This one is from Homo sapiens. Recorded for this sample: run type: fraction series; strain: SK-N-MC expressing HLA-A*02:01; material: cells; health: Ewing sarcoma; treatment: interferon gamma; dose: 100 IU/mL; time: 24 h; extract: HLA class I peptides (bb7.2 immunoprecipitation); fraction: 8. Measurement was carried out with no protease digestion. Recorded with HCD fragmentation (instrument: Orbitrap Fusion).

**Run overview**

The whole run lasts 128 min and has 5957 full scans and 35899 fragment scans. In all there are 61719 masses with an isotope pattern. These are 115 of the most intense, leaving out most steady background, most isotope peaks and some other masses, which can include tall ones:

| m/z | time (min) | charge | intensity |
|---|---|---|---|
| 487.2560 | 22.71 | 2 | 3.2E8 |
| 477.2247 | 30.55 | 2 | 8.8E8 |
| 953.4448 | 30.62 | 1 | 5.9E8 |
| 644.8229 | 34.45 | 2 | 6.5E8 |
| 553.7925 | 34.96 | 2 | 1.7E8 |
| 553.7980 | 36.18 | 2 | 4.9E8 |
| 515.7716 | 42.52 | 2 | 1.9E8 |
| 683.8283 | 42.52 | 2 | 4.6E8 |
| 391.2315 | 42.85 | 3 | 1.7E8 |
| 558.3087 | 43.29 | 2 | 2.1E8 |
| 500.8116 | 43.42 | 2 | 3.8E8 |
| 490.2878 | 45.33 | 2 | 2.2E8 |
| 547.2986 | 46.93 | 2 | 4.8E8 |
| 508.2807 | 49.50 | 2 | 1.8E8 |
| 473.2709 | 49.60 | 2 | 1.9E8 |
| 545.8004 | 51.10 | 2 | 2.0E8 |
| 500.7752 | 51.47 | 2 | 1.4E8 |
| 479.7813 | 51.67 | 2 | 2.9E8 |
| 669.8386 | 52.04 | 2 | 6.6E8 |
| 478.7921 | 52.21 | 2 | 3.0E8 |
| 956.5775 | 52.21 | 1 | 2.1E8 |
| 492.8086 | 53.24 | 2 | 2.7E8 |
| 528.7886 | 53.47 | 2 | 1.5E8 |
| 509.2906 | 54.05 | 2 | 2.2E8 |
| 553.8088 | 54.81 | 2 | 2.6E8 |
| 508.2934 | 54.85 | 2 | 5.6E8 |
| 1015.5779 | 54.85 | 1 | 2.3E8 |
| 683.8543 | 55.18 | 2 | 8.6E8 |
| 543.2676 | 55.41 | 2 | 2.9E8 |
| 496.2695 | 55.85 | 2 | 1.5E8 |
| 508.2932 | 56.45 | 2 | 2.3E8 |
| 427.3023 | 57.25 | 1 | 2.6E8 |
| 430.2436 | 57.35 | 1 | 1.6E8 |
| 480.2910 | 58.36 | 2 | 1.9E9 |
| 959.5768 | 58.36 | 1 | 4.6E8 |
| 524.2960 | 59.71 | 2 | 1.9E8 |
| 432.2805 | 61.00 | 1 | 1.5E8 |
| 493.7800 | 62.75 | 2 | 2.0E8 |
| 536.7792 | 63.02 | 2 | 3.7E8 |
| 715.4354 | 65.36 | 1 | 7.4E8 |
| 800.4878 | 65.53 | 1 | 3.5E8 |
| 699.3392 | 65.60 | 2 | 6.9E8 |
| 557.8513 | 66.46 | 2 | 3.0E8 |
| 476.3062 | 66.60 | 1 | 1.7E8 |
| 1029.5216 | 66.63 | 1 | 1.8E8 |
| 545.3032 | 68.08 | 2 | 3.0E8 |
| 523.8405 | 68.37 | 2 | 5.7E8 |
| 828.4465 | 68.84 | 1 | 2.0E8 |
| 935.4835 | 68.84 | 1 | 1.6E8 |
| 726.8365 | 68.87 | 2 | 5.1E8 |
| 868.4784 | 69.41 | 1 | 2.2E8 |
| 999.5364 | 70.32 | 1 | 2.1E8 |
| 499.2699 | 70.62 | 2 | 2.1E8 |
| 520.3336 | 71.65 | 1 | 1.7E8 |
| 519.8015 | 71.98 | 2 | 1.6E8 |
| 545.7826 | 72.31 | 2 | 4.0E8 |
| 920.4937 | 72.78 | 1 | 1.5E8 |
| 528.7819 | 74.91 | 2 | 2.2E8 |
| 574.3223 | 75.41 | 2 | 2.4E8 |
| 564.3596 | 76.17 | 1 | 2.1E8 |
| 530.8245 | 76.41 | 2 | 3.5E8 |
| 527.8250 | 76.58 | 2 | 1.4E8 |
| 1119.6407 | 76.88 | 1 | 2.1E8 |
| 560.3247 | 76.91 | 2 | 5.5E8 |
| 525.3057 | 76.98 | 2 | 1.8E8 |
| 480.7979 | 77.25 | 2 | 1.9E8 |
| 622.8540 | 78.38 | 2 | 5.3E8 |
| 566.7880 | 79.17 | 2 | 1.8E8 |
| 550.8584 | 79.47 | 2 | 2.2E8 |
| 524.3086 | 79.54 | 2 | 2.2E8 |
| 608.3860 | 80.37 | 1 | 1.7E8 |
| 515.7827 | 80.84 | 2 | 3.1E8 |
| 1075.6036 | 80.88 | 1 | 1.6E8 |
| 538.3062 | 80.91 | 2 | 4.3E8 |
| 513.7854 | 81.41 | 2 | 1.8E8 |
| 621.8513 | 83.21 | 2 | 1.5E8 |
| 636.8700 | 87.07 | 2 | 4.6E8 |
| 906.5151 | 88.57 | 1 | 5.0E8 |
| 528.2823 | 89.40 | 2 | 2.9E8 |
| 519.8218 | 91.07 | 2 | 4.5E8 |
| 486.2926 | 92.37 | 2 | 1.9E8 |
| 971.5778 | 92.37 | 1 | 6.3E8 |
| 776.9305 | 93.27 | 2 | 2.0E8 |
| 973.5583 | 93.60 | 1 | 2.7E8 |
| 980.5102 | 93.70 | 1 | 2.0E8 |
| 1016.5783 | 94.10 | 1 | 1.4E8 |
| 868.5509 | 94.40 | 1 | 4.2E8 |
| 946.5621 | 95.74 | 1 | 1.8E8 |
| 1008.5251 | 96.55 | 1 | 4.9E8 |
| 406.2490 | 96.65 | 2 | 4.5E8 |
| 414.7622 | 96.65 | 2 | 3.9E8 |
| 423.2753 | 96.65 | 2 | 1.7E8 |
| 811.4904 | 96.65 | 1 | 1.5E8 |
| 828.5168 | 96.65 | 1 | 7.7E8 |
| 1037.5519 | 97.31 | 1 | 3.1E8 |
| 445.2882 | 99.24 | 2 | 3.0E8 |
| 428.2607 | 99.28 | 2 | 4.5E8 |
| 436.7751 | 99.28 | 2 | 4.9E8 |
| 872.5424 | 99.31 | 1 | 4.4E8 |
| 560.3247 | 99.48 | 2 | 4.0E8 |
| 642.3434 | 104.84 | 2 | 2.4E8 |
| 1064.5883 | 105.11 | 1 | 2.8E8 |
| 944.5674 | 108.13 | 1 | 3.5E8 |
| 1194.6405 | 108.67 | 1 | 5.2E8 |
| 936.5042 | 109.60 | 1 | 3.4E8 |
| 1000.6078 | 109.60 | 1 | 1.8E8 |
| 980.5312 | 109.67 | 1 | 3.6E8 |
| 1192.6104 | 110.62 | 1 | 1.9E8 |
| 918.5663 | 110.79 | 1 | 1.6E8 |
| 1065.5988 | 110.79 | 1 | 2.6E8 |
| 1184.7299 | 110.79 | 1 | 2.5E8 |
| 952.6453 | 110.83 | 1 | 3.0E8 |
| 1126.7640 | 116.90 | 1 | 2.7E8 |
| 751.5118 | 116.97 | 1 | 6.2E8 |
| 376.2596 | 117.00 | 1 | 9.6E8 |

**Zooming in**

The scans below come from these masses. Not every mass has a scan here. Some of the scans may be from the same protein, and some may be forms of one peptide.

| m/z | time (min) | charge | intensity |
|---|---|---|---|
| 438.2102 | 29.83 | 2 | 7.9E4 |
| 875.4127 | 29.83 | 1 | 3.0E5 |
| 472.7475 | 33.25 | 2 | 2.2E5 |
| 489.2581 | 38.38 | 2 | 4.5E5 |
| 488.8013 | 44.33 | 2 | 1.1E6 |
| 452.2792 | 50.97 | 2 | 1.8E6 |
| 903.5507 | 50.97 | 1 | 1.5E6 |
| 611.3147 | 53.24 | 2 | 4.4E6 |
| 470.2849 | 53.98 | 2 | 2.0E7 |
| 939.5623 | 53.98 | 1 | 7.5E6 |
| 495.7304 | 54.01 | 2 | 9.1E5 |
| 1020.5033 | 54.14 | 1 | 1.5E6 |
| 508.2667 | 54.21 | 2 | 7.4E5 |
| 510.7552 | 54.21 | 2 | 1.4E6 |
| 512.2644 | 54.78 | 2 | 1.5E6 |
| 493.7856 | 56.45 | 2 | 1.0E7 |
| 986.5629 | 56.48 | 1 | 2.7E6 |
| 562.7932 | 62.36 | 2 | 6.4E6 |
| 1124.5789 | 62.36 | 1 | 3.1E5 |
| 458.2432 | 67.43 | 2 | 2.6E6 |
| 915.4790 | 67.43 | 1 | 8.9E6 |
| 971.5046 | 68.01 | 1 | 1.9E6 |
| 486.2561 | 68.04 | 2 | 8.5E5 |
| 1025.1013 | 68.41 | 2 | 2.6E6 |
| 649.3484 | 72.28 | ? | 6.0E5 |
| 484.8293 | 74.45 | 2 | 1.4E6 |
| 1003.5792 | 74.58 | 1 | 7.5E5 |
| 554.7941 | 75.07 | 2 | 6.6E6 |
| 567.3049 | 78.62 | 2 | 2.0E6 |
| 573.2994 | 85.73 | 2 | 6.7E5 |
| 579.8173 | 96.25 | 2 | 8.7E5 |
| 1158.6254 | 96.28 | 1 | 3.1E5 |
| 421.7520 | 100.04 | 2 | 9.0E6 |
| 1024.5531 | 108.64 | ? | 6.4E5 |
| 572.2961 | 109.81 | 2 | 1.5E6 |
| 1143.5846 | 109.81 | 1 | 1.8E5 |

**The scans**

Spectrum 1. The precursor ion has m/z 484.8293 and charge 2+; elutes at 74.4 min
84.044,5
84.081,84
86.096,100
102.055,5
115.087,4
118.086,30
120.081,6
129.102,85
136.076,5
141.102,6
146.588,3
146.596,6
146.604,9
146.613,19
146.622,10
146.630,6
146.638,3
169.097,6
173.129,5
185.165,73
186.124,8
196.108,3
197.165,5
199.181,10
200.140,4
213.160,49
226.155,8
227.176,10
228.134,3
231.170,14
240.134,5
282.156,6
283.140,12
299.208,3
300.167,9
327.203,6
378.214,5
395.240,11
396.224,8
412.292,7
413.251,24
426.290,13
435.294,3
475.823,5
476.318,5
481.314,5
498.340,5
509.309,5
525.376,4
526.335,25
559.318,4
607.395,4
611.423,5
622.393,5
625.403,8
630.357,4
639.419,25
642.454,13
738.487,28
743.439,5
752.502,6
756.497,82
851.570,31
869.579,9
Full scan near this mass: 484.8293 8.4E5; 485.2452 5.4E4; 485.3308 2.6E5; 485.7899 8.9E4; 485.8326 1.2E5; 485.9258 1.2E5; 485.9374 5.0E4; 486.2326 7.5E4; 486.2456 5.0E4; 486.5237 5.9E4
What each peak is: [(84.081, "imm(K-NH3)"), (86.096, "imm(L/I)"), (118.086, "y1"), (185.165, "a2"), (186.124, "internal GK"), (199.181, "internal LL-CO"), (200.140, "internal LN-CO"), (213.160, "b2"), (227.176, "internal LL"), (228.134, "internal LN"), (231.170, "y2"), (299.208, "a3"), (300.167, "internal NGK"), (327.203, "b3"), (412.292, "internal GKLL"), (413.251, "internal LNGK"), (426.290, "b8++"), (435.294, "y8++"), (475.823, "p-H2O++"), (476.318, "p-NH3++"), (607.395, "b6-H2O"), (625.403, "b6"), (642.454, "y6"), (738.487, "b7"), (756.497, "y7"), (851.570, "b8"), (869.579, "y8")]
Sequences that fit:
- VLNGKLLLV	confident
Protein: tRNA wybutosine-synthesizing protein 4 (LCMT2, O60294)

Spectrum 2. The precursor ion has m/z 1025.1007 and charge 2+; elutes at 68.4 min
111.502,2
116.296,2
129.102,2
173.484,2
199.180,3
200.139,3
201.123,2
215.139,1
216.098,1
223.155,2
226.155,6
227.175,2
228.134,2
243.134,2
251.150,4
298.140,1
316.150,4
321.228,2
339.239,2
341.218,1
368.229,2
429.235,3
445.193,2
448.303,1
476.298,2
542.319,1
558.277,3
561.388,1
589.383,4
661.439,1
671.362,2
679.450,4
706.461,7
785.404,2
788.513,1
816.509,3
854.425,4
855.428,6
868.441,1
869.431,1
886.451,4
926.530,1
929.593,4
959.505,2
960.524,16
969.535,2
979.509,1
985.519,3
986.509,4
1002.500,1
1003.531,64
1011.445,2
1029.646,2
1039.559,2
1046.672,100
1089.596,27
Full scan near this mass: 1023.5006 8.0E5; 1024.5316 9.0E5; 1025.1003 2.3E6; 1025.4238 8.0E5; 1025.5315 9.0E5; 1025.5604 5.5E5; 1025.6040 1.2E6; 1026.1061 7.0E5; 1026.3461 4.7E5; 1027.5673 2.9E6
What each peak is: no ion series assigned
Sequences that fit: no reliable match

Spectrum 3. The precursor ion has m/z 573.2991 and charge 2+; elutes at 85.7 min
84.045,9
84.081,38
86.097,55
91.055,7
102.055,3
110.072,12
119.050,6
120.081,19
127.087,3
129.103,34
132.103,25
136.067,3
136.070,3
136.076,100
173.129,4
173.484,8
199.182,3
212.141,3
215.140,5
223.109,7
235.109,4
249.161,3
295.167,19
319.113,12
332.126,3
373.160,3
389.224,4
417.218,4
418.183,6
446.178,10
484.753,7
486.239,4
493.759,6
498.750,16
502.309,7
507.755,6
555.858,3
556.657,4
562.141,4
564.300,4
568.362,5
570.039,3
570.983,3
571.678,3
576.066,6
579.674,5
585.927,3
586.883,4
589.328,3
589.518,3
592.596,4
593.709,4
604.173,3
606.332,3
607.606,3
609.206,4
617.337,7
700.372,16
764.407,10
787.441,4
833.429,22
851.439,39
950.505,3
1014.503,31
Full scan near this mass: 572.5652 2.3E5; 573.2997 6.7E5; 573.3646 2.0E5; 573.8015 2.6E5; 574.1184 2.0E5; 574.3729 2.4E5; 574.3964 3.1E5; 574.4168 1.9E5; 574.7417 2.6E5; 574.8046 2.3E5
What each peak is: [(84.081, "imm(K-NH3)"), (86.097, "imm(L/I)"), (120.081, "imm(F)"), (132.103, "y1"), (136.076, "imm(Y)"), (212.141, "b2-CH4SO"), (235.109, "internal FS"), (295.167, "y2"), (389.224, "b3"), (417.218, "b7-H2O++"), (498.750, "b8-H2O++"), (502.309, "b4"), (507.755, "b8++"), (564.300, "p-H2O++"), (617.337, "b5"), (764.407, "b6"), (787.441, "b7-CH4SO"), (833.429, "b7-H2O"), (851.439, "b7"), (950.505, "b8-CH4SO"), (1014.503, "b8")]
Sequences that fit:
- KM[Oxidation]LIDFSYL	confident
Protein: Histone acetyltransferase KAT7 (KAT7, O95251)

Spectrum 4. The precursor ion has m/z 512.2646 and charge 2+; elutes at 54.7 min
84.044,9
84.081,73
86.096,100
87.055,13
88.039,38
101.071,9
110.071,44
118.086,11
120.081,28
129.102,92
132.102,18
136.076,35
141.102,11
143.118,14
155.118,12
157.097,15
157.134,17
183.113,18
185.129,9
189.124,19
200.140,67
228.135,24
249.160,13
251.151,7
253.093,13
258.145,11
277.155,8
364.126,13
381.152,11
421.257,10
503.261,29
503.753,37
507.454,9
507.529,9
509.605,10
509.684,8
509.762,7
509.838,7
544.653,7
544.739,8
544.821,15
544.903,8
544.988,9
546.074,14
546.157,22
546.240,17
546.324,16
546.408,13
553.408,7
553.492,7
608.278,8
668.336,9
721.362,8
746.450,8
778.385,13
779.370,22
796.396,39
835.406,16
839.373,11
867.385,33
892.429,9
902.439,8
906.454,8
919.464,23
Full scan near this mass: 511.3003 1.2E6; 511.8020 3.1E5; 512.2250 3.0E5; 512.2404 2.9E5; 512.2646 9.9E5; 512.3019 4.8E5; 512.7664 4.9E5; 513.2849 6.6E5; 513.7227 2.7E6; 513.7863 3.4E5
What each peak is: [(84.044, "imm(Q-NH3)"), (86.096, "imm(L/I)"), (87.055, "a1"), (88.039, "imm(D)"), (101.071, "imm(Q)"), (110.071, "imm(H)"), (132.102, "y1"), (189.124, "y2"), (200.140, "a2"), (228.135, "b2"), (277.155, "y5++"), (381.152, "internal QDH"), (503.261, "p-H2O++"), (503.753, "p-NH3++"), (608.278, "b5"), (668.336, "y6"), (721.362, "b6"), (778.385, "y7-H2O"), (779.370, "y7-NH3"), (796.396, "y7"), (835.406, "b7"), (892.429, "b8")]
Sequences that fit:
- NLQDHLNGL	confident
Protein: Fructose-2,6-bisphosphatase TIGAR (TIGAR, Q9NQ88)

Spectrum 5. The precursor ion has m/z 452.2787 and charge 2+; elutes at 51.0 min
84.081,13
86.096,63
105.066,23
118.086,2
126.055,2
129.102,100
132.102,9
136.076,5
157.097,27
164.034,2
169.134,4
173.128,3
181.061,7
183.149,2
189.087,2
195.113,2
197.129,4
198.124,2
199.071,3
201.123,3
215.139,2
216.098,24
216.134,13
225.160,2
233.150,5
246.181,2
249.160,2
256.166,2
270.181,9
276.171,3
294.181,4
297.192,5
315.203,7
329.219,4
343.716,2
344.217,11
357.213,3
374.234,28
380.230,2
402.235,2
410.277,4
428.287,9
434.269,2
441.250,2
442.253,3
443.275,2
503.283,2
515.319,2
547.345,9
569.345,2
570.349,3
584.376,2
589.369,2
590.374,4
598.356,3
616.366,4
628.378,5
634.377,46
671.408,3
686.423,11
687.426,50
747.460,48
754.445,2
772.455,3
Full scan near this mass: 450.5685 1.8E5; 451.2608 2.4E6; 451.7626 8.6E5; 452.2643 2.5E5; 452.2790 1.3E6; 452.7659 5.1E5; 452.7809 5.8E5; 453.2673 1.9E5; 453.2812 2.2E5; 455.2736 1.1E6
What each peak is: [(84.081, "imm(K-NH3)"), (86.096, "imm(L/I)"), (129.102, "a2"), (132.102, "y1"), (157.097, "b2"), (173.128, "internal IS-CO"), (189.087, "internal ST"), (198.124, "internal SK-H2O"), (201.123, "internal IS"), (215.139, "y2-H2O"), (216.134, "internal SK"), (233.150, "y2"), (270.181, "b3"), (297.192, "internal SKV-H2O"), (315.203, "internal SKV"), (329.219, "a4"), (357.213, "b4"), (374.234, "y7++"), (402.235, "internal SKVS"), (428.287, "internal VISK"), (443.275, "p-H2O++"), (547.345, "y5"), (584.376, "b6"), (616.366, "y6-H2O"), (634.377, "y6"), (671.408, "b7"), (747.460, "y7"), (754.445, "b8-H2O"), (772.455, "b8")]
Sequences that fit:
- GVISKVSTL	confident
Protein: E3 ubiquitin-protein ligase HECTD1 (HECTD1, Q9ULT8)

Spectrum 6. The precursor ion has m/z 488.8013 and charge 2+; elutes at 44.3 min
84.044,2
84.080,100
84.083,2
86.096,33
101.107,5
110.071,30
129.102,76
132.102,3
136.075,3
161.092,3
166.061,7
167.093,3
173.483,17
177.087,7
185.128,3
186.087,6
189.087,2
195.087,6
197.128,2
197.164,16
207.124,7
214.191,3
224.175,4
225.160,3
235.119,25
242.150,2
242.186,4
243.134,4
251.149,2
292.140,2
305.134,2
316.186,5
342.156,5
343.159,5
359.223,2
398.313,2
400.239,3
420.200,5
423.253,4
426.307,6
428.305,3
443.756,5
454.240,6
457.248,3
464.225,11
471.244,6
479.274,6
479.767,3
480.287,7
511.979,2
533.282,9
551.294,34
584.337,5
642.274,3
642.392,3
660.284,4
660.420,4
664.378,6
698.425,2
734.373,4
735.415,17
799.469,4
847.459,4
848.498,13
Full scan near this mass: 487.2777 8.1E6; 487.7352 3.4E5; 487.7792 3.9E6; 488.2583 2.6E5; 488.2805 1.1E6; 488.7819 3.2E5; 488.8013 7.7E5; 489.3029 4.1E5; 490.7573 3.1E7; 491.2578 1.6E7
What each peak is: [(84.044, "imm(Q-NH3)"), (84.080, "imm(K-NH3)"), (86.096, "imm(L/I)"), (101.107, "a1"), (110.071, "imm(H)"), (132.102, "y1"), (214.191, "a2"), (224.175, "b2-H2O"), (225.160, "b2-NH3"), (242.150, "y2-H2O"), (242.186, "b2"), (243.134, "y2-NH3"), (292.140, "internal PHG"), (359.223, "b7++"), (398.313, "a4"), (420.200, "internal PHGQ"), (423.253, "b8++"), (426.307, "b4"), (454.240, "y4"), (480.287, "p-NH3++"), (551.294, "y5"), (660.420, "b6"), (664.378, "y6"), (735.415, "y7"), (848.498, "y8")]
Sequences that fit:
- KIALPHGQL	confident
Protein: Proline-rich nuclear receptor coactivator 1 (PNRC1, Q12796)

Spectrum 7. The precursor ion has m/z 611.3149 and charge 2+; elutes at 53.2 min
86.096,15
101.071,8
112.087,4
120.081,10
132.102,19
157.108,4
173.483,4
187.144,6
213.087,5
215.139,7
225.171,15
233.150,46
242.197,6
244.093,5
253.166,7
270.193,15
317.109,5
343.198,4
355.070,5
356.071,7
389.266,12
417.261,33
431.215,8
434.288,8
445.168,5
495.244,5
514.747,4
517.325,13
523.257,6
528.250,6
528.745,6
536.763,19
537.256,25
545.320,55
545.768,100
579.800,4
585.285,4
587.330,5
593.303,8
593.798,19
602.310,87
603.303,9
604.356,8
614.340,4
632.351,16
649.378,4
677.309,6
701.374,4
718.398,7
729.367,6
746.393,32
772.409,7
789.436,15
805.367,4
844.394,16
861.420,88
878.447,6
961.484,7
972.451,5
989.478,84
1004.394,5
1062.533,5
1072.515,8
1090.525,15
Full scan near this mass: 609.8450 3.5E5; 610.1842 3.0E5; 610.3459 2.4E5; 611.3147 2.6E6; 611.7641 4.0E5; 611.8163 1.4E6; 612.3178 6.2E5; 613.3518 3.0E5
What each peak is: [(86.096, "imm(L/I)"), (101.071, "imm(Q)"), (112.087, "imm(R-NH3)"), (120.081, "imm(F)"), (132.102, "y1"), (215.139, "y2-H2O"), (233.150, "y2"), (242.197, "a2"), (244.093, "internal DQ"), (253.166, "b2-NH3"), (270.193, "b2"), (317.109, "internal SND"), (343.198, "y3-H2O"), (389.266, "a3"), (417.261, "b3"), (431.215, "b7++"), (445.168, "internal QSND"), (495.244, "b8++"), (517.325, "a4"), (536.763, "b9-H2O++"), (537.256, "b9-NH3++"), (545.320, "b4"), (545.768, "b9++"), (602.310, "p-H2O++"), (604.356, "a5"), (614.340, "b5-H2O"), (632.351, "b5"), (677.309, "y6"), (718.398, "a6"), (729.367, "b6-NH3"), (746.393, "b6"), (805.367, "y7"), (844.394, "b7-NH3"), (861.420, "b7"), (961.484, "a8"), (972.451, "b8-NH3"), (989.478, "b8"), (1062.533, "a9"), (1072.515, "b9-H2O"), (1090.525, "b9")]
Sequences that fit:
- RLFQSNDQTL	confident
Protein: Coatomer subunit gamma-2 (COPG2, Q9UBF2)

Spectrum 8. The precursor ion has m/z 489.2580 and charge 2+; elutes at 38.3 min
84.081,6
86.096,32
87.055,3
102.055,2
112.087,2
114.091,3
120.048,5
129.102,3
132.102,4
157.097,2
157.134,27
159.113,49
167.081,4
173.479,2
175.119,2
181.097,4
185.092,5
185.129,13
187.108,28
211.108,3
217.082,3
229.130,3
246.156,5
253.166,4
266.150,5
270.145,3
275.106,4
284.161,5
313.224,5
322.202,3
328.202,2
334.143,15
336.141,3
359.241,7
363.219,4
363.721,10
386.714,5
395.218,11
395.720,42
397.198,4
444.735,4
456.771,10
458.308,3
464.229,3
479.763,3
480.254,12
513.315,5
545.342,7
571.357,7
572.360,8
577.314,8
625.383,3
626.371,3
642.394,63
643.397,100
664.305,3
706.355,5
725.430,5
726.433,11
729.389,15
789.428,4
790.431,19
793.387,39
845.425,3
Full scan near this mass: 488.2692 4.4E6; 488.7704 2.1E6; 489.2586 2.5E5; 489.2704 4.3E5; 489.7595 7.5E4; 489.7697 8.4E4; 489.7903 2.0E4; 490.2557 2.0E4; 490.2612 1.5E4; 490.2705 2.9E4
What each peak is: [(86.096, "imm(L/I)"), (102.055, "imm(E)"), (112.087, "imm(R-NH3)"), (157.134, "a2"), (185.129, "b2"), (397.198, "y7++"), (444.735, "b8++"), (464.229, "y4"), (480.254, "p-H2O++"), (513.315, "y5-CH4SO"), (577.314, "y5"), (706.355, "y6"), (729.389, "y7-CH4SO"), (793.387, "y7")]
Sequences that fit:
- ALSELRAM[Oxidation]A	confident
Protein: Fructose-2,6-bisphosphatase TIGAR (TIGAR, Q9NQ88)
Another precursor seems to contribute: SVM[Oxidation]PSVIRA, 2+, precursor 488.27. Ions: b2 187.108, y2 246.156, b3 334.143, y3 359.241, y4 458.308, y5 545.342, y6 642.394, y7 789.428

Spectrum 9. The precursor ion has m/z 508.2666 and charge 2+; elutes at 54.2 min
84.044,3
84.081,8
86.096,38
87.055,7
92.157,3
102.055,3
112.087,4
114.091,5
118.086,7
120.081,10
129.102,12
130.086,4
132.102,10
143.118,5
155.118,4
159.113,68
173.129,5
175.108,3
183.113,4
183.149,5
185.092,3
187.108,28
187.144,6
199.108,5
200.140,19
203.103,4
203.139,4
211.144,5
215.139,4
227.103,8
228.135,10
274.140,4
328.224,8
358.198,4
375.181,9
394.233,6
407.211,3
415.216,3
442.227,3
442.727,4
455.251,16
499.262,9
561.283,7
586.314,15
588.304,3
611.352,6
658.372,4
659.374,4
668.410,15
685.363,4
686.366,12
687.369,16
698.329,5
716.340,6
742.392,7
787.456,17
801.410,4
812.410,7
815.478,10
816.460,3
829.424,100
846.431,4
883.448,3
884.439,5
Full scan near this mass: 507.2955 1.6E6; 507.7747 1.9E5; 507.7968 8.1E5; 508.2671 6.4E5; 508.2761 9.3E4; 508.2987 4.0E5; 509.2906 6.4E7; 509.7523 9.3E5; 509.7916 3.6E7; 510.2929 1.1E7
What each peak is: [(84.044, "imm(E-H2O)"), (86.096, "imm(L/I)"), (102.055, "imm(E)"), (112.087, "imm(R-NH3)"), (114.091, "y1-H2O"), (132.102, "y1"), (159.113, "a2"), (187.108, "b2"), (199.108, "internal PE-CO"), (227.103, "internal PE"), (274.140, "b3"), (358.198, "y3"), (375.181, "internal SMR"), (415.216, "y7++"), (455.251, "y4"), (499.262, "p-H2O++"), (561.283, "b5"), (611.352, "y5"), (742.392, "y6"), (829.424, "y7"), (884.439, "b8")]
Sequences that fit:
- SVSMRPPEI	confident
Protein: Apoptosis-stimulating of p53 protein 2 (TP53BP2, Q13625)

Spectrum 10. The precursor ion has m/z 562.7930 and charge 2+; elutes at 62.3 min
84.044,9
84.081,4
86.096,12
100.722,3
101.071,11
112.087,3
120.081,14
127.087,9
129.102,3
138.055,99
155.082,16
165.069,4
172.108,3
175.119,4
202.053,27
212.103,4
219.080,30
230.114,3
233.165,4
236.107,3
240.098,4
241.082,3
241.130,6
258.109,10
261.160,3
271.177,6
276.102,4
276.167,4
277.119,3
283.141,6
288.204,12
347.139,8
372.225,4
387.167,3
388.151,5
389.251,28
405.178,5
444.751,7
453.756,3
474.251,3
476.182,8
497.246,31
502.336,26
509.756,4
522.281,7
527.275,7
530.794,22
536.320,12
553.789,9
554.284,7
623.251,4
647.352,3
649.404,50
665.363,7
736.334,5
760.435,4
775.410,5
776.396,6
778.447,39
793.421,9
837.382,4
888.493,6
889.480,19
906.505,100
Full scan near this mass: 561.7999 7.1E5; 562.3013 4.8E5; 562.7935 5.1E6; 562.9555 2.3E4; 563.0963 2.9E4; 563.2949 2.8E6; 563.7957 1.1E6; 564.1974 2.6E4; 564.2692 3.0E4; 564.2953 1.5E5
What each peak is: [(84.044, "imm(E-H2O)"), (86.096, "imm(L/I)"), (101.071, "imm(Q)"), (112.087, "imm(R-NH3)"), (120.081, "imm(F)"), (155.082, "b2-CH4SO"), (219.080, "b2"), (230.114, "internal QE-CO"), (233.165, "internal FL-CO"), (240.098, "internal QE-H2O"), (258.109, "internal QE"), (261.160, "internal FL"), (271.177, "y2-NH3"), (276.102, "internal M[Oxidation]Q"), (277.119, "internal EF"), (283.141, "b3-CH4SO"), (288.204, "y2"), (347.139, "b3"), (372.225, "y3-NH3"), (387.167, "internal QEF-H2O"), (389.251, "y3"), (405.178, "internal QEF"), (444.751, "y7-H2O++"), (453.756, "y7++"), (476.182, "b4"), (497.246, "b8++"), (502.336, "y4"), (527.275, "y8++"), (530.794, "p-CH4SO++"), (553.789, "p-H2O++"), (554.284, "p-NH3++"), (623.251, "b5"), (649.404, "y5"), (736.334, "b6"), (760.435, "y6-H2O"), (778.447, "y6"), (837.382, "b7"), (888.493, "y7-H2O"), (889.480, "y7-NH3"), (906.505, "y7")]
Sequences that fit:
- AM[Oxidation]QEFLTRL	confident
Protein: Dual E2 ubiquitin-conjugating enzyme/E3 ubiquitin-protein ligase BIRC6 (BIRC6, Q9NR09)

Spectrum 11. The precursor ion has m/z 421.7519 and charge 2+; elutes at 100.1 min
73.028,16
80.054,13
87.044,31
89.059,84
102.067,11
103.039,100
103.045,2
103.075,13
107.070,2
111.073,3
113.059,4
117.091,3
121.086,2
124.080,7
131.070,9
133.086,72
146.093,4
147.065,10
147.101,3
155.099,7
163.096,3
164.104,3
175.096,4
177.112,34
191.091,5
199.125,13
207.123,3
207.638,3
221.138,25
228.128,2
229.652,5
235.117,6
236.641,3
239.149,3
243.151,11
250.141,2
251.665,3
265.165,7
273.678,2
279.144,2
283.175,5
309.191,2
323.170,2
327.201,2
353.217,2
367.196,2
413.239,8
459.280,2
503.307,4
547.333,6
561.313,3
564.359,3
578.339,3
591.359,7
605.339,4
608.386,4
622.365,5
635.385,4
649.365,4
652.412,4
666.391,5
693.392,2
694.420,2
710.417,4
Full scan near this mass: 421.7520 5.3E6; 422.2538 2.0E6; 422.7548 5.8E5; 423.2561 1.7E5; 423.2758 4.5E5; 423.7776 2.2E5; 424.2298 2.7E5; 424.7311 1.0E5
What each peak is: no ion series assigned
Sequences that fit: unassigned

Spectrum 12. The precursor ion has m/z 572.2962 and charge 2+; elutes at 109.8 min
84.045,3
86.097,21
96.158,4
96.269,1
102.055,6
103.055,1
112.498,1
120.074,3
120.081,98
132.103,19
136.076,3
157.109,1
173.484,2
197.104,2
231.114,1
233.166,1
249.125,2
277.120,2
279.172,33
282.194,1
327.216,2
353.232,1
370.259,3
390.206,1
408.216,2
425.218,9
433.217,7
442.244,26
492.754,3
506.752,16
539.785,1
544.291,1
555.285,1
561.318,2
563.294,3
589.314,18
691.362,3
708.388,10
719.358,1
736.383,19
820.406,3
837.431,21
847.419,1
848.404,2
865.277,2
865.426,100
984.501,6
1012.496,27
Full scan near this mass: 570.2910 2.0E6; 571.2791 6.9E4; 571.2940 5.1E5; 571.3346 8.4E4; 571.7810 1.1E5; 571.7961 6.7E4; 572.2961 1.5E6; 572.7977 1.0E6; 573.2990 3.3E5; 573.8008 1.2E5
What each peak is: [(84.045, "imm(E-H2O)"), (86.097, "imm(L/I)"), (102.055, "imm(E)"), (120.081, "imm(F)"), (132.103, "y1"), (197.104, "b2-NH3"), (249.125, "internal FE-CO"), (277.120, "internal FE"), (279.172, "y2"), (327.216, "b3"), (390.206, "y3-H2O"), (408.216, "y3"), (425.218, "b4-NH3"), (433.217, "b7++"), (442.244, "b4"), (506.752, "b8++"), (555.285, "y4"), (561.318, "a5"), (563.294, "p-H2O++"), (589.314, "b5"), (708.388, "a6"), (719.358, "b6-NH3"), (736.383, "b6"), (837.431, "a7"), (847.419, "b7-H2O"), (848.404, "b7-NH3"), (865.426, "b7"), (984.501, "a8"), (1012.496, "b8")]
Sequences that fit:
- RGIDFFEFL	confident
Protein: Fructose-2,6-bisphosphatase TIGAR (TIGAR, Q9NQ88)

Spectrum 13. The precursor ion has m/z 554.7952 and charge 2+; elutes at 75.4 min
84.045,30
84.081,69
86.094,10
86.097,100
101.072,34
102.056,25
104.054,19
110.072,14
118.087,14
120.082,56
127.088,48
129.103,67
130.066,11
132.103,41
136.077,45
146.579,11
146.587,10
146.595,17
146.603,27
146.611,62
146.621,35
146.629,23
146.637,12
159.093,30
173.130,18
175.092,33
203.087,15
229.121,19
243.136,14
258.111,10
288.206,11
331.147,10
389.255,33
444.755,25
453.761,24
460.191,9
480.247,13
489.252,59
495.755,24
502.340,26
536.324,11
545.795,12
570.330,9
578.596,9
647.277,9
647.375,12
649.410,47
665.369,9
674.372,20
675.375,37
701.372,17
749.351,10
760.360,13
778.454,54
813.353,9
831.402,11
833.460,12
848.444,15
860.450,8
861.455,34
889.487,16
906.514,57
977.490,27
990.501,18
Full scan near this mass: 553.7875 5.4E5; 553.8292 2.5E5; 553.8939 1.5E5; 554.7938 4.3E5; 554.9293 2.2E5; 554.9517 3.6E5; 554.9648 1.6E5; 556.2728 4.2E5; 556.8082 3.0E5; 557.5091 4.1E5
Compared with scan 10, the neutral mass is about 16.00 Da lighter. Shared peaks include scan 10's y2, y3, y4, y5, y6, y7 and y7++. Moved by the same mass, divided by the ion's charge: that scan's b2 to 203.087, b3 to 331.147, b4 to 460.191, b8++ to 489.252.
What each peak is: [(84.045, "imm(E-H2O)"), (86.097, "imm(L/I)"), (101.072, "imm(Q)"), (102.056, "imm(E)"), (104.054, "imm(M)"), (120.082, "imm(F)"), (132.103, "y1"), (175.092, "a2"), (203.087, "b2"), (258.111, "internal QE"), (288.206, "y2"), (331.147, "b3"), (389.255, "y3"), (444.755, "y7-H2O++"), (453.761, "y7++"), (460.191, "b4"), (480.247, "b8-H2O++"), (489.252, "b8++"), (502.340, "y4"), (545.795, "p-H2O++"), (649.410, "y5"), (778.454, "y6"), (889.487, "y7-NH3"), (906.514, "y7"), (977.490, "b8")]
Sequences that fit:
- AMQEFLTRL	confident
Protein: Dual E2 ubiquitin-conjugating enzyme/E3 ubiquitin-protein ligase BIRC6 (BIRC6, Q9NR09)

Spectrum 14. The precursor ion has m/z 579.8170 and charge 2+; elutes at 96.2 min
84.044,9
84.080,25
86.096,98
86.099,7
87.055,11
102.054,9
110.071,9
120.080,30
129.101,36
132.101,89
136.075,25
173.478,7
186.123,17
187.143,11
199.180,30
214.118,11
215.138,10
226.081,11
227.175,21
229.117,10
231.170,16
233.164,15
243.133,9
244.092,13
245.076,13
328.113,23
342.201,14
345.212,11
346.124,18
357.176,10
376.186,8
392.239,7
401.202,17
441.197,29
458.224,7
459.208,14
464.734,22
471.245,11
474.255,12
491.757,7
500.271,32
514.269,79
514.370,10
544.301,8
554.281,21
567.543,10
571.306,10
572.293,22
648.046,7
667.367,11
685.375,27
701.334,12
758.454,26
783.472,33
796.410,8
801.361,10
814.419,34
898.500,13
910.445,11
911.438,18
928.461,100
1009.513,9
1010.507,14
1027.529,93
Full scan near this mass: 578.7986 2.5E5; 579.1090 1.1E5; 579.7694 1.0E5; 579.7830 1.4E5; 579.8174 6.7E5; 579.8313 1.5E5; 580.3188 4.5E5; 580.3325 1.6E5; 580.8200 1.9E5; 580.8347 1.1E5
What each peak is: [(84.044, "imm(E-H2O)"), (86.096, "imm(L/I)"), (87.055, "imm(N)"), (102.054, "imm(E)"), (132.101, "y1"), (186.123, "internal NV-CO"), (187.143, "internal TL-CO"), (199.180, "a2"), (214.118, "internal NV"), (215.138, "internal TL"), (226.081, "internal EN-H2O"), (227.175, "b2"), (229.117, "internal LD"), (231.170, "y2"), (243.133, "internal LE"), (244.092, "internal EN"), (245.076, "internal DE"), (328.113, "internal DET-H2O"), (342.201, "b3"), (345.212, "y3"), (346.124, "internal DET"), (357.176, "internal LEN"), (458.224, "internal TLEN"), (459.208, "internal LDET"), (471.245, "b4"), (474.255, "y4"), (554.281, "b5-H2O"), (571.306, "p-NH3++"), (572.293, "b5"), (667.367, "b6-H2O"), (685.375, "b6"), (796.410, "b7-H2O"), (814.419, "b7"), (910.445, "b8-H2O"), (911.438, "b8-NH3"), (928.461, "b8"), (1009.513, "b9-H2O"), (1010.507, "b9-NH3"), (1027.529, "b9")]
Sequences that fit:
- ILDETLENVL	confident
Protein: m7GpppN-mRNA hydrolase (DCP2, Q8IU60)

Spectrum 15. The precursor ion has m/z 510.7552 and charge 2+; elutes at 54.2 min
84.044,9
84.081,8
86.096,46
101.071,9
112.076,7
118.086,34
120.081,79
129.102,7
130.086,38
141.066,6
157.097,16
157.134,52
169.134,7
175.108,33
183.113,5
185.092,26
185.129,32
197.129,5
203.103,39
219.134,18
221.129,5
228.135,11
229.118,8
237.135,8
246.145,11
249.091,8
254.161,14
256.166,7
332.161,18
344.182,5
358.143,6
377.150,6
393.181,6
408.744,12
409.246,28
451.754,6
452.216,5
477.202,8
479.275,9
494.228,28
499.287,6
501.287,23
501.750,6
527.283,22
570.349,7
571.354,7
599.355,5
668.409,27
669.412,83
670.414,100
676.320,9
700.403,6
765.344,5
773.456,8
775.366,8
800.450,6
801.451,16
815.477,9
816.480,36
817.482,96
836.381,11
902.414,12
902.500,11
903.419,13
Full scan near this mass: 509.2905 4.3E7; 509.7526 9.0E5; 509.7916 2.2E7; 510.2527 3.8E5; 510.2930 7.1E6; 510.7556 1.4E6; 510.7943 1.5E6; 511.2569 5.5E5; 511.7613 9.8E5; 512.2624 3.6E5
What each peak is: [(84.044, "imm(Q-NH3)"), (86.096, "imm(L/I)"), (101.071, "imm(Q)"), (118.086, "y1"), (157.134, "a2"), (185.129, "b2"), (228.135, "y2-H2O"), (229.118, "y2-NH3"), (246.145, "y2"), (256.166, "b3"), (377.150, "internal TM[Oxidation]Q"), (393.181, "y3"), (477.202, "y4-NH3"), (494.228, "y4"), (499.287, "a6"), (501.750, "p-H2O++"), (527.283, "b6"), (765.344, "y7"), (775.366, "b8"), (836.381, "y8"), (903.419, "b9")]
Sequences that fit:
- ALADGVTM[Oxidation]QV	confident
Protein: Coatomer subunit gamma-2 (COPG2, Q9UBF2)

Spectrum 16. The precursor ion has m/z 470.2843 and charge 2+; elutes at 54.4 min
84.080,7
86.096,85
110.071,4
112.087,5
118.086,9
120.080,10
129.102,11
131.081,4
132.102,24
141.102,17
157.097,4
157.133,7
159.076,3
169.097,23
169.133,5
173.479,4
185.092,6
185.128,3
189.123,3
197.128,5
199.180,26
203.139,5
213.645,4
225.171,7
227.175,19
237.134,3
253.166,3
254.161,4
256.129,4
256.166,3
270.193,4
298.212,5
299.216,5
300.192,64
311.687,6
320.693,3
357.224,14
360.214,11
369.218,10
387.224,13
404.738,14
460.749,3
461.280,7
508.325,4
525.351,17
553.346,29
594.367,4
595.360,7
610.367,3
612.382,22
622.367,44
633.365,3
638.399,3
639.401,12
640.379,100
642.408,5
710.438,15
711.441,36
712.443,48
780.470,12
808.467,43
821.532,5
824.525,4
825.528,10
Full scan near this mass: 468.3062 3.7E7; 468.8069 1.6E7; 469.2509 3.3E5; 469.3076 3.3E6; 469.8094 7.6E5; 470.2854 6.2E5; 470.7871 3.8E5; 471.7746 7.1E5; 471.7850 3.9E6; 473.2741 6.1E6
What each peak is: [(86.096, "imm(L/I)"), (112.087, "imm(R-NH3)"), (132.102, "y1"), (141.102, "internal PA-CO"), (157.097, "internal SP-CO"), (169.097, "internal PA"), (169.133, "internal PV-CO"), (185.092, "internal SP"), (185.128, "y2-H2O"), (197.128, "internal PV"), (203.139, "y2"), (253.166, "b2-NH3"), (256.129, "internal SPA"), (270.193, "b2"), (300.192, "y3"), (311.687, "b6-H2O++"), (320.693, "b6++"), (357.224, "b3"), (360.214, "b7-H2O++"), (369.218, "b7++"), (387.224, "y4"), (404.738, "b8++"), (461.280, "p-H2O++"), (525.351, "a5"), (553.346, "b5"), (612.382, "a6"), (622.367, "b6-H2O"), (640.379, "b6"), (780.470, "a8"), (808.467, "b8")]
Sequences that fit:
- RLSPVSPAL	confident
Protein: tRNA wybutosine-synthesizing protein 4 (LCMT2, O60294)

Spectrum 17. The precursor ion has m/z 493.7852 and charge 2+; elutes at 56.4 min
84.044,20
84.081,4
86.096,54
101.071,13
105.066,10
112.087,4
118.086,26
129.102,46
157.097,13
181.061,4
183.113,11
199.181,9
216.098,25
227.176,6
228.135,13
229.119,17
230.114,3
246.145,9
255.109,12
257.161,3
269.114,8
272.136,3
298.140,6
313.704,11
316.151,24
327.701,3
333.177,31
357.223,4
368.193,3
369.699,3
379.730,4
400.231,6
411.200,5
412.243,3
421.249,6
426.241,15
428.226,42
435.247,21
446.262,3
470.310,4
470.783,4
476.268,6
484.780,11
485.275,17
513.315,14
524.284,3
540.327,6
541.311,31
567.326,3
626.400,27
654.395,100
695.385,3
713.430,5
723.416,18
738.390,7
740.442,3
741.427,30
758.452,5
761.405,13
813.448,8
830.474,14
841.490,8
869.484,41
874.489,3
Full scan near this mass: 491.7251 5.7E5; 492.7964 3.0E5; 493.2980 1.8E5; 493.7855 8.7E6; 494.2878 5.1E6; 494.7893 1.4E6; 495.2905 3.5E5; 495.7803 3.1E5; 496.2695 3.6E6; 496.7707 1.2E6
What each peak is: [(84.044, "imm(Q-NH3)"), (86.096, "imm(L/I)"), (101.071, "imm(Q)"), (112.087, "imm(R-NH3)"), (118.086, "y1"), (129.102, "a2"), (157.097, "b2"), (199.181, "internal II-CO"), (216.098, "internal SQ"), (227.176, "internal II"), (228.135, "y2-H2O"), (229.119, "y2-NH3"), (246.145, "y2"), (272.136, "internal DR"), (316.151, "y3-NH3"), (327.701, "b6++"), (333.177, "y3"), (400.231, "a4"), (411.200, "b4-NH3"), (426.241, "b8-H2O++"), (428.226, "b4"), (435.247, "b8++"), (446.262, "y4"), (470.310, "internal RIIS"), (484.780, "p-H2O++"), (485.275, "p-NH3++"), (513.315, "a5"), (524.284, "b5-NH3"), (541.311, "b5"), (626.400, "a6"), (654.395, "b6"), (713.430, "a7"), (723.416, "b7-H2O"), (741.427, "b7"), (813.448, "y7-NH3"), (830.474, "y7"), (841.490, "a8"), (869.484, "b8")]
Sequences that fit:
- GVDRIISQV	confident
Protein: Biorientation of chromosomes in cell division protein 1 (BOD1, Q96IK1)

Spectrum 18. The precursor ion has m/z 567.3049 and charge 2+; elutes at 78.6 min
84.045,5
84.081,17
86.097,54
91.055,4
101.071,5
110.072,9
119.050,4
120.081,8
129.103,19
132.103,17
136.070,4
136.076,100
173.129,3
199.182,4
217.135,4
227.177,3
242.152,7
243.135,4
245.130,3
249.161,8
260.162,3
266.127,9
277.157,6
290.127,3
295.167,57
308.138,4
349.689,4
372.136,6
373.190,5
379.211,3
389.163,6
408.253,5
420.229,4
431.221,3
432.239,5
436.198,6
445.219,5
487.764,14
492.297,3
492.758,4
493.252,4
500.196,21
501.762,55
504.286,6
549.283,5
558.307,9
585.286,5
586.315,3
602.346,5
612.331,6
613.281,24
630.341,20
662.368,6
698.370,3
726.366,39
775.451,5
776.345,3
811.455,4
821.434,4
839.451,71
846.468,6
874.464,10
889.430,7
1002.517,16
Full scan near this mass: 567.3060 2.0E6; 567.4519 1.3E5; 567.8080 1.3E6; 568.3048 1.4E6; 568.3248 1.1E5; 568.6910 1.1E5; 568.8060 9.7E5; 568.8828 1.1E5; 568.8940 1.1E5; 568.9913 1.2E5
What each peak is: [(84.045, "imm(Q-NH3)"), (86.097, "imm(L/I)"), (101.071, "imm(Q)"), (110.072, "imm(H)"), (132.103, "y1"), (136.076, "imm(Y)"), (199.182, "internal IL-CO"), (227.177, "internal IL"), (242.152, "internal QI"), (266.127, "internal HQ"), (277.157, "y2-H2O"), (295.167, "y2"), (308.138, "b3-CH4SO"), (372.136, "b3"), (379.211, "internal HQI"), (408.253, "y3"), (420.229, "b7++"), (436.198, "b4-CH4SO"), (492.297, "internal HQIL"), (492.758, "b8-H2O++"), (493.252, "b8-NH3++"), (500.196, "b4"), (501.762, "b8++"), (549.283, "b5-CH4SO"), (558.307, "p-H2O++"), (585.286, "a5"), (613.281, "b5"), (662.368, "b6-CH4SO"), (698.370, "a6"), (726.366, "b6"), (775.451, "b7-CH4SO"), (811.455, "a7"), (821.434, "b7-H2O"), (839.451, "b7"), (1002.517, "b8")]
Sequences that fit:
- SM[Oxidation]HQILLYL	confident
Protein: Ribonuclease 3 (DROSHA, Q9NRR4)
Another precursor seems to contribute: RQFPTPFQL, 2+, precursor 567.31. Ions: y2 260.162, b3 432.239, y4 504.286, b5 630.341, b7 874.464

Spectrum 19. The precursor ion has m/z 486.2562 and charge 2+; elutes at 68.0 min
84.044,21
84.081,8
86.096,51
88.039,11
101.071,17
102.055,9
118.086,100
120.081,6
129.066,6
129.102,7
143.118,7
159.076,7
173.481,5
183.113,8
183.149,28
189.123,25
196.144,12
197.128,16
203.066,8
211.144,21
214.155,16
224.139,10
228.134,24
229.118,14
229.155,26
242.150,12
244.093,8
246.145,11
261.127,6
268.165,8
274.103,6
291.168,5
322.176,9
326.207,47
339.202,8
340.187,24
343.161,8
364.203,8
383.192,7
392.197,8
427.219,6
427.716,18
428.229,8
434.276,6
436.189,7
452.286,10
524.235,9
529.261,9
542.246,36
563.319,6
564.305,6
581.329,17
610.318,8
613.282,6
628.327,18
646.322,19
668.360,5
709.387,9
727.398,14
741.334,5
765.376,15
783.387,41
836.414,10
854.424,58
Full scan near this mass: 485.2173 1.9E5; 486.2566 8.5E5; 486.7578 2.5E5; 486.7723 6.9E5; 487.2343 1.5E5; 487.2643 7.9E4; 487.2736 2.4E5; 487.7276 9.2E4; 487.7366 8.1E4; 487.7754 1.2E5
What each peak is: [(84.044, "imm(E-H2O)"), (86.096, "imm(L/I)"), (88.039, "imm(D)"), (101.071, "a1"), (102.055, "imm(E)"), (118.086, "y1"), (183.149, "internal LP-CO"), (189.123, "y2"), (203.066, "internal SD"), (211.144, "internal LP"), (214.155, "a2"), (224.139, "b2-H2O"), (242.150, "b2"), (274.103, "internal SDA"), (322.176, "b3-NH3"), (339.202, "b3"), (340.187, "internal PLE"), (427.219, "internal PLES"), (434.276, "b4-H2O"), (452.286, "b4"), (542.246, "internal PLESD"), (563.319, "b5-H2O"), (564.305, "b5-NH3"), (581.329, "b5"), (613.282, "internal PLESDA"), (668.360, "b6"), (765.376, "b7-H2O"), (783.387, "b7"), (836.414, "b8-H2O"), (854.424, "b8")]
Sequences that fit:
- QLPLESDAV	confident
Protein: Heterogeneous nuclear ribonucleoprotein K (HNRNPK, P61978)

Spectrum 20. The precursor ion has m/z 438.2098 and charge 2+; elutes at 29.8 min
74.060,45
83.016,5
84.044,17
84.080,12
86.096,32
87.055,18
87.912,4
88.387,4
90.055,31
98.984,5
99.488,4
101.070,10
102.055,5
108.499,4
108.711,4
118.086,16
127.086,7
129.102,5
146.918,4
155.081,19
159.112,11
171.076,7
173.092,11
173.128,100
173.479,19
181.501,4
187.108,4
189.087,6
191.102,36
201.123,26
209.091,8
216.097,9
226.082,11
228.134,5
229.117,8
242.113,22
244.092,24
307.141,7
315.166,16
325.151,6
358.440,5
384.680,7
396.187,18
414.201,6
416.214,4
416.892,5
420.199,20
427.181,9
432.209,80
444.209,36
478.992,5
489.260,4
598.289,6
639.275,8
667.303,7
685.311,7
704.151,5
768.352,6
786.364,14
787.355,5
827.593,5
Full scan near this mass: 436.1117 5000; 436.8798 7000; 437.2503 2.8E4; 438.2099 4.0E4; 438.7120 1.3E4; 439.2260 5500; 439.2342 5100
What each peak is: [(74.060, "imm(T)"), (84.044, "imm(E-H2O)"), (86.096, "imm(L/I)"), (87.055, "imm(N)"), (90.055, "y1"), (102.055, "imm(E)"), (127.086, "internal PG-CO"), (155.081, "internal PG"), (171.076, "internal ST-H2O"), (173.092, "y2-H2O"), (173.128, "a2"), (189.087, "internal ST"), (191.102, "y2"), (201.123, "b2"), (216.097, "internal NE-CO"), (226.082, "internal NE-H2O"), (228.134, "internal LN"), (242.113, "internal PGS"), (244.092, "internal NE"), (315.166, "b3"), (414.201, "y5-H2O"), (416.214, "a4"), (427.181, "b4-NH3"), (432.209, "y5"), (444.209, "b4"), (598.289, "b6"), (667.303, "b7-H2O"), (685.311, "b7"), (768.352, "b8-H2O"), (786.364, "b8")]
Sequences that fit:
- SLNEPGSTA	fairly confident
Protein: E3 ubiquitin-protein ligase HECTD1 (HECTD1, Q9ULT8)

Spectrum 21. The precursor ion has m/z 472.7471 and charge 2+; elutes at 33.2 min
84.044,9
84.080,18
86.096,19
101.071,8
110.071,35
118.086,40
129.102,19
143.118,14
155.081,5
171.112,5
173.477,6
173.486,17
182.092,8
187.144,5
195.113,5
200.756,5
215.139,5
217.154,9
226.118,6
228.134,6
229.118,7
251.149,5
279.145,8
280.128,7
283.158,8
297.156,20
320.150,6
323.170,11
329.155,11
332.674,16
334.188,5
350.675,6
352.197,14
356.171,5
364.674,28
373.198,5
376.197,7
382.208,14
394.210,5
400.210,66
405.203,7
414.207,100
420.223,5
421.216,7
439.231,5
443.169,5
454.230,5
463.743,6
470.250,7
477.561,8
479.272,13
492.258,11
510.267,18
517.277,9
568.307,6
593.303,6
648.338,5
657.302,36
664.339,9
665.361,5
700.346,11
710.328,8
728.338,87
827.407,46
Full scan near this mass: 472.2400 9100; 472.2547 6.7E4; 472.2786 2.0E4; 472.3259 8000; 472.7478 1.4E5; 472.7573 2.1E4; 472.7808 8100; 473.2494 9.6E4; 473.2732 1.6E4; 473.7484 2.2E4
What each peak is: [(86.096, "imm(L/I)"), (110.071, "imm(H)"), (118.086, "y1"), (143.118, "internal AV-CO"), (171.112, "internal AV"), (187.144, "a2"), (215.139, "b2"), (217.154, "y2"), (251.149, "internal LH"), (320.150, "b6-H2O++"), (329.155, "b6++"), (334.188, "b3-H2O"), (352.197, "b3"), (364.674, "b7++"), (405.203, "b8-H2O++"), (414.207, "b8++"), (421.216, "b4-H2O"), (439.231, "b4"), (443.169, "internal HSAM[Oxidation]"), (463.743, "p-H2O++"), (492.258, "b5-H2O"), (510.267, "b5"), (593.303, "b6-CH4SO"), (657.302, "b6"), (664.339, "b7-CH4SO"), (700.346, "a7"), (710.328, "b7-H2O"), (728.338, "b7"), (827.407, "b8")]
Sequences that fit:
- TLHSAM[Oxidation]AVV	confident
Protein: E3 ubiquitin-protein ligase HECTD1 (HECTD1, Q9ULT8)

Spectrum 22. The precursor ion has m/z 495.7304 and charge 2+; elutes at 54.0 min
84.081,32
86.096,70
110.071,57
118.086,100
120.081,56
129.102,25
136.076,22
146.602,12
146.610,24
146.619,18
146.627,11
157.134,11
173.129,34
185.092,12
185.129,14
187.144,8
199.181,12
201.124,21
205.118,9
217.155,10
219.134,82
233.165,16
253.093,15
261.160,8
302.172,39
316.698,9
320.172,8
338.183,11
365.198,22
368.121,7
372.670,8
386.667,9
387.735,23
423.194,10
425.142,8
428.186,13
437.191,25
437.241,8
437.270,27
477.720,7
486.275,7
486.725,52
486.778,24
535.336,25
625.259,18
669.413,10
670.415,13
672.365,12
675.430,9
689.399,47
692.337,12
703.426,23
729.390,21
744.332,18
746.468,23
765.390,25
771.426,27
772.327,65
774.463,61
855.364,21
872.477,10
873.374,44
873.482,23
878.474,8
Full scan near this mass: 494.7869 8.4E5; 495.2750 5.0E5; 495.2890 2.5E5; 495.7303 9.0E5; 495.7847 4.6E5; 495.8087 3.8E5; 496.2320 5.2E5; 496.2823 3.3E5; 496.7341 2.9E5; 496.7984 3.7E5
What each peak is: [(86.096, "imm(L/I)"), (110.071, "imm(H)"), (118.086, "y1"), (120.081, "imm(F)"), (173.129, "a2"), (201.124, "b2"), (219.134, "y2"), (253.093, "internal HD"), (320.172, "b3-H2O"), (338.183, "b3"), (368.121, "internal HDD"), (386.667, "b7++"), (425.142, "internal HDDG"), (428.186, "b8-H2O++"), (437.191, "b8++"), (486.725, "p-H2O++"), (625.259, "b6"), (744.332, "a7"), (772.327, "b7"), (855.364, "b8-H2O"), (873.374, "b8")]
Sequences that fit:
- SLHDDGFTV	confident
Protein: Dual E2 ubiquitin-conjugating enzyme/E3 ubiquitin-protein ligase BIRC6 (BIRC6, Q9NR09)

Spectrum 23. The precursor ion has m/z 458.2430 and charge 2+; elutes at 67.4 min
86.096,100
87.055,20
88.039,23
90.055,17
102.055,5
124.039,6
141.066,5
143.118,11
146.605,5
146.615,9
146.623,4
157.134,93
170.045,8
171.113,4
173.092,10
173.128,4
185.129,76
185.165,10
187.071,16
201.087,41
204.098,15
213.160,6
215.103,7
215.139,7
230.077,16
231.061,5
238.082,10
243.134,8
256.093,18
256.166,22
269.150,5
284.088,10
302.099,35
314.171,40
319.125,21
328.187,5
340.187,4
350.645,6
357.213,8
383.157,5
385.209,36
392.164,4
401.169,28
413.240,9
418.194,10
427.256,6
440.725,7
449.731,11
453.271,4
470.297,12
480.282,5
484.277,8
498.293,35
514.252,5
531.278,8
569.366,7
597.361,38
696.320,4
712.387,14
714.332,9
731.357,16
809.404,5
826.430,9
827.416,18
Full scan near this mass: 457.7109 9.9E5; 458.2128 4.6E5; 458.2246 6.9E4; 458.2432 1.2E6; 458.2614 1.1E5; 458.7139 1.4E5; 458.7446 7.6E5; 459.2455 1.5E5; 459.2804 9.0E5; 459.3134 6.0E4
What each peak is: [(86.096, "imm(L/I)"), (87.055, "imm(N)"), (88.039, "imm(D)"), (90.055, "y1"), (102.055, "imm(E)"), (157.134, "a2"), (173.092, "internal AE-CO"), (185.129, "b2"), (185.165, "internal LV-CO"), (187.071, "y2-NH3"), (201.087, "internal AE"), (204.098, "y2"), (213.160, "internal LV"), (215.103, "internal VD"), (215.139, "internal EL-CO"), (230.077, "internal DN"), (243.134, "internal EL"), (256.166, "b3"), (302.099, "y3-NH3"), (314.171, "internal LAE"), (319.125, "y3"), (328.187, "internal LVD"), (357.213, "a4"), (385.209, "b4"), (401.169, "y4-NH3"), (413.240, "internal AELV"), (418.194, "y4"), (427.256, "internal LAEL"), (449.731, "p-NH3++"), (470.297, "a5"), (480.282, "b5-H2O"), (498.293, "b5"), (514.252, "y5-NH3"), (531.278, "y5"), (569.366, "a6"), (597.361, "b6"), (712.387, "b7"), (714.332, "y7-NH3"), (731.357, "y7"), (809.404, "b8-NH3"), (826.430, "b8"), (827.416, "y8-NH3")]
Sequences that fit:
- ALAELVDNA	confident
Protein: ATPase MORC2 (MORC2, Q9Y6X9)

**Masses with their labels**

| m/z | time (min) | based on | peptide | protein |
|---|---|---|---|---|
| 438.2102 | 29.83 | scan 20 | SLNEPGSTA | HECTD1 |
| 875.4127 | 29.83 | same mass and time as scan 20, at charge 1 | SLNEPGSTA | HECTD1 |
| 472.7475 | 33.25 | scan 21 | TLHSAM[Oxidation]AVV | HECTD1 |
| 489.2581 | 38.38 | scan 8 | ALSELRAM[Oxidation]A | TIGAR |
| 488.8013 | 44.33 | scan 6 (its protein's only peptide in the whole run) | KIALPHGQL | PNRC1 (rests on one peptide) |
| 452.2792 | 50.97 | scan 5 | GVISKVSTL | HECTD1 |
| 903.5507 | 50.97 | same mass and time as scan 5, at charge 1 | GVISKVSTL | HECTD1 |
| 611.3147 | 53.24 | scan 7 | RLFQSNDQTL | COPG2 |
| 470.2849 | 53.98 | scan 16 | RLSPVSPAL | LCMT2 |
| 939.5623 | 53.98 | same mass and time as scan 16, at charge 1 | RLSPVSPAL | LCMT2 |
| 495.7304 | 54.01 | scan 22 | SLHDDGFTV | BIRC6 |
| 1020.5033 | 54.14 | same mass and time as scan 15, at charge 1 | ALADGVTM[Oxidation]QV | COPG2 |
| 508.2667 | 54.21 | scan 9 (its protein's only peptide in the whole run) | SVSMRPPEI | TP53BP2 (rests on one peptide) |
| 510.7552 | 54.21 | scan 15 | ALADGVTM[Oxidation]QV | COPG2 |
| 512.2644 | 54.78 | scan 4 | NLQDHLNGL | TIGAR |
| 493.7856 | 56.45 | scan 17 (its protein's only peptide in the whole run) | GVDRIISQV | BOD1 (rests on one peptide) |
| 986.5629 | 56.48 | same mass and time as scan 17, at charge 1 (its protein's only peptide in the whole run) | GVDRIISQV | BOD1 (rests on one peptide) |
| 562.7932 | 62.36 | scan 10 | AM[Oxidation]QEFLTRL | BIRC6 |
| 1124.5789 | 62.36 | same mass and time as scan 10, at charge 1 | AM[Oxidation]QEFLTRL | BIRC6 |
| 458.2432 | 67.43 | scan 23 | ALAELVDNA | MORC2 |
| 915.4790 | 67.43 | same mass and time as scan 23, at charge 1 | ALAELVDNA | MORC2 |
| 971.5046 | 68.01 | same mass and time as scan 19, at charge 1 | QLPLESDAV | HNRNPK |
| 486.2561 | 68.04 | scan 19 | QLPLESDAV | HNRNPK |
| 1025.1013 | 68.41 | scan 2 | unknown | - |
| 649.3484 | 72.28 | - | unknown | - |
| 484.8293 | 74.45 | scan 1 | VLNGKLLLV | LCMT2 |
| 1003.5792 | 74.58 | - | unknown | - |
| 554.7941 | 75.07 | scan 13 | AMQEFLTRL | BIRC6 |
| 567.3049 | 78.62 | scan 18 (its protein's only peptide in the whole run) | SM[Oxidation]HQILLYL | DROSHA (rests on one peptide) |
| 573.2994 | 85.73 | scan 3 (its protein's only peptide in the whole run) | KM[Oxidation]LIDFSYL | KAT7 (rests on one peptide) |
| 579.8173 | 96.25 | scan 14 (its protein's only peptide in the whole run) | ILDETLENVL | DCP2 (rests on one peptide) |
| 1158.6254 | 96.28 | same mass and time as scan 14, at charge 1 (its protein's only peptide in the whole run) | ILDETLENVL | DCP2 (rests on one peptide) |
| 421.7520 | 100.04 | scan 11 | unknown | - |
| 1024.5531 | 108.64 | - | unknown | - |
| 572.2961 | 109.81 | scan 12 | RGIDFFEFL | TIGAR |
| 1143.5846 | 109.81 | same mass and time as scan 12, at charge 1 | RGIDFFEFL | TIGAR |

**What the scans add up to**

- Scans 1 and 16: 2 peptides of tRNA wybutosine-synthesizing protein 4 (LCMT2, O60294). These scans cover residues 436-444 and 593-601 of its 686 residues.
- Scans 4, 8 and 12: 3 peptides of Fructose-2,6-bisphosphatase TIGAR (TIGAR, Q9NQ88). These scans cover residues 99-107, 131-139 and 258-266 of its 270 residues.
- Scans 5, 20 and 21: 3 peptides of E3 ubiquitin-protein ligase HECTD1 (HECTD1, Q9ULT8). These scans cover residues 162-170, 619-627 and 1188-1196 of its 2610 residues.
- Scans 7 and 15: 2 peptides of Coatomer subunit gamma-2 (COPG2, Q9UBF2). These scans cover residues 75-84 and 844-853 of its 871 residues.
- Scans 10, 13 and 22: 2 peptides of Dual E2 ubiquitin-conjugating enzyme/E3 ubiquitin-protein ligase BIRC6 (BIRC6, Q9NR09). These scans cover residues 656-664 and 2788-2796 of its 4857 residues.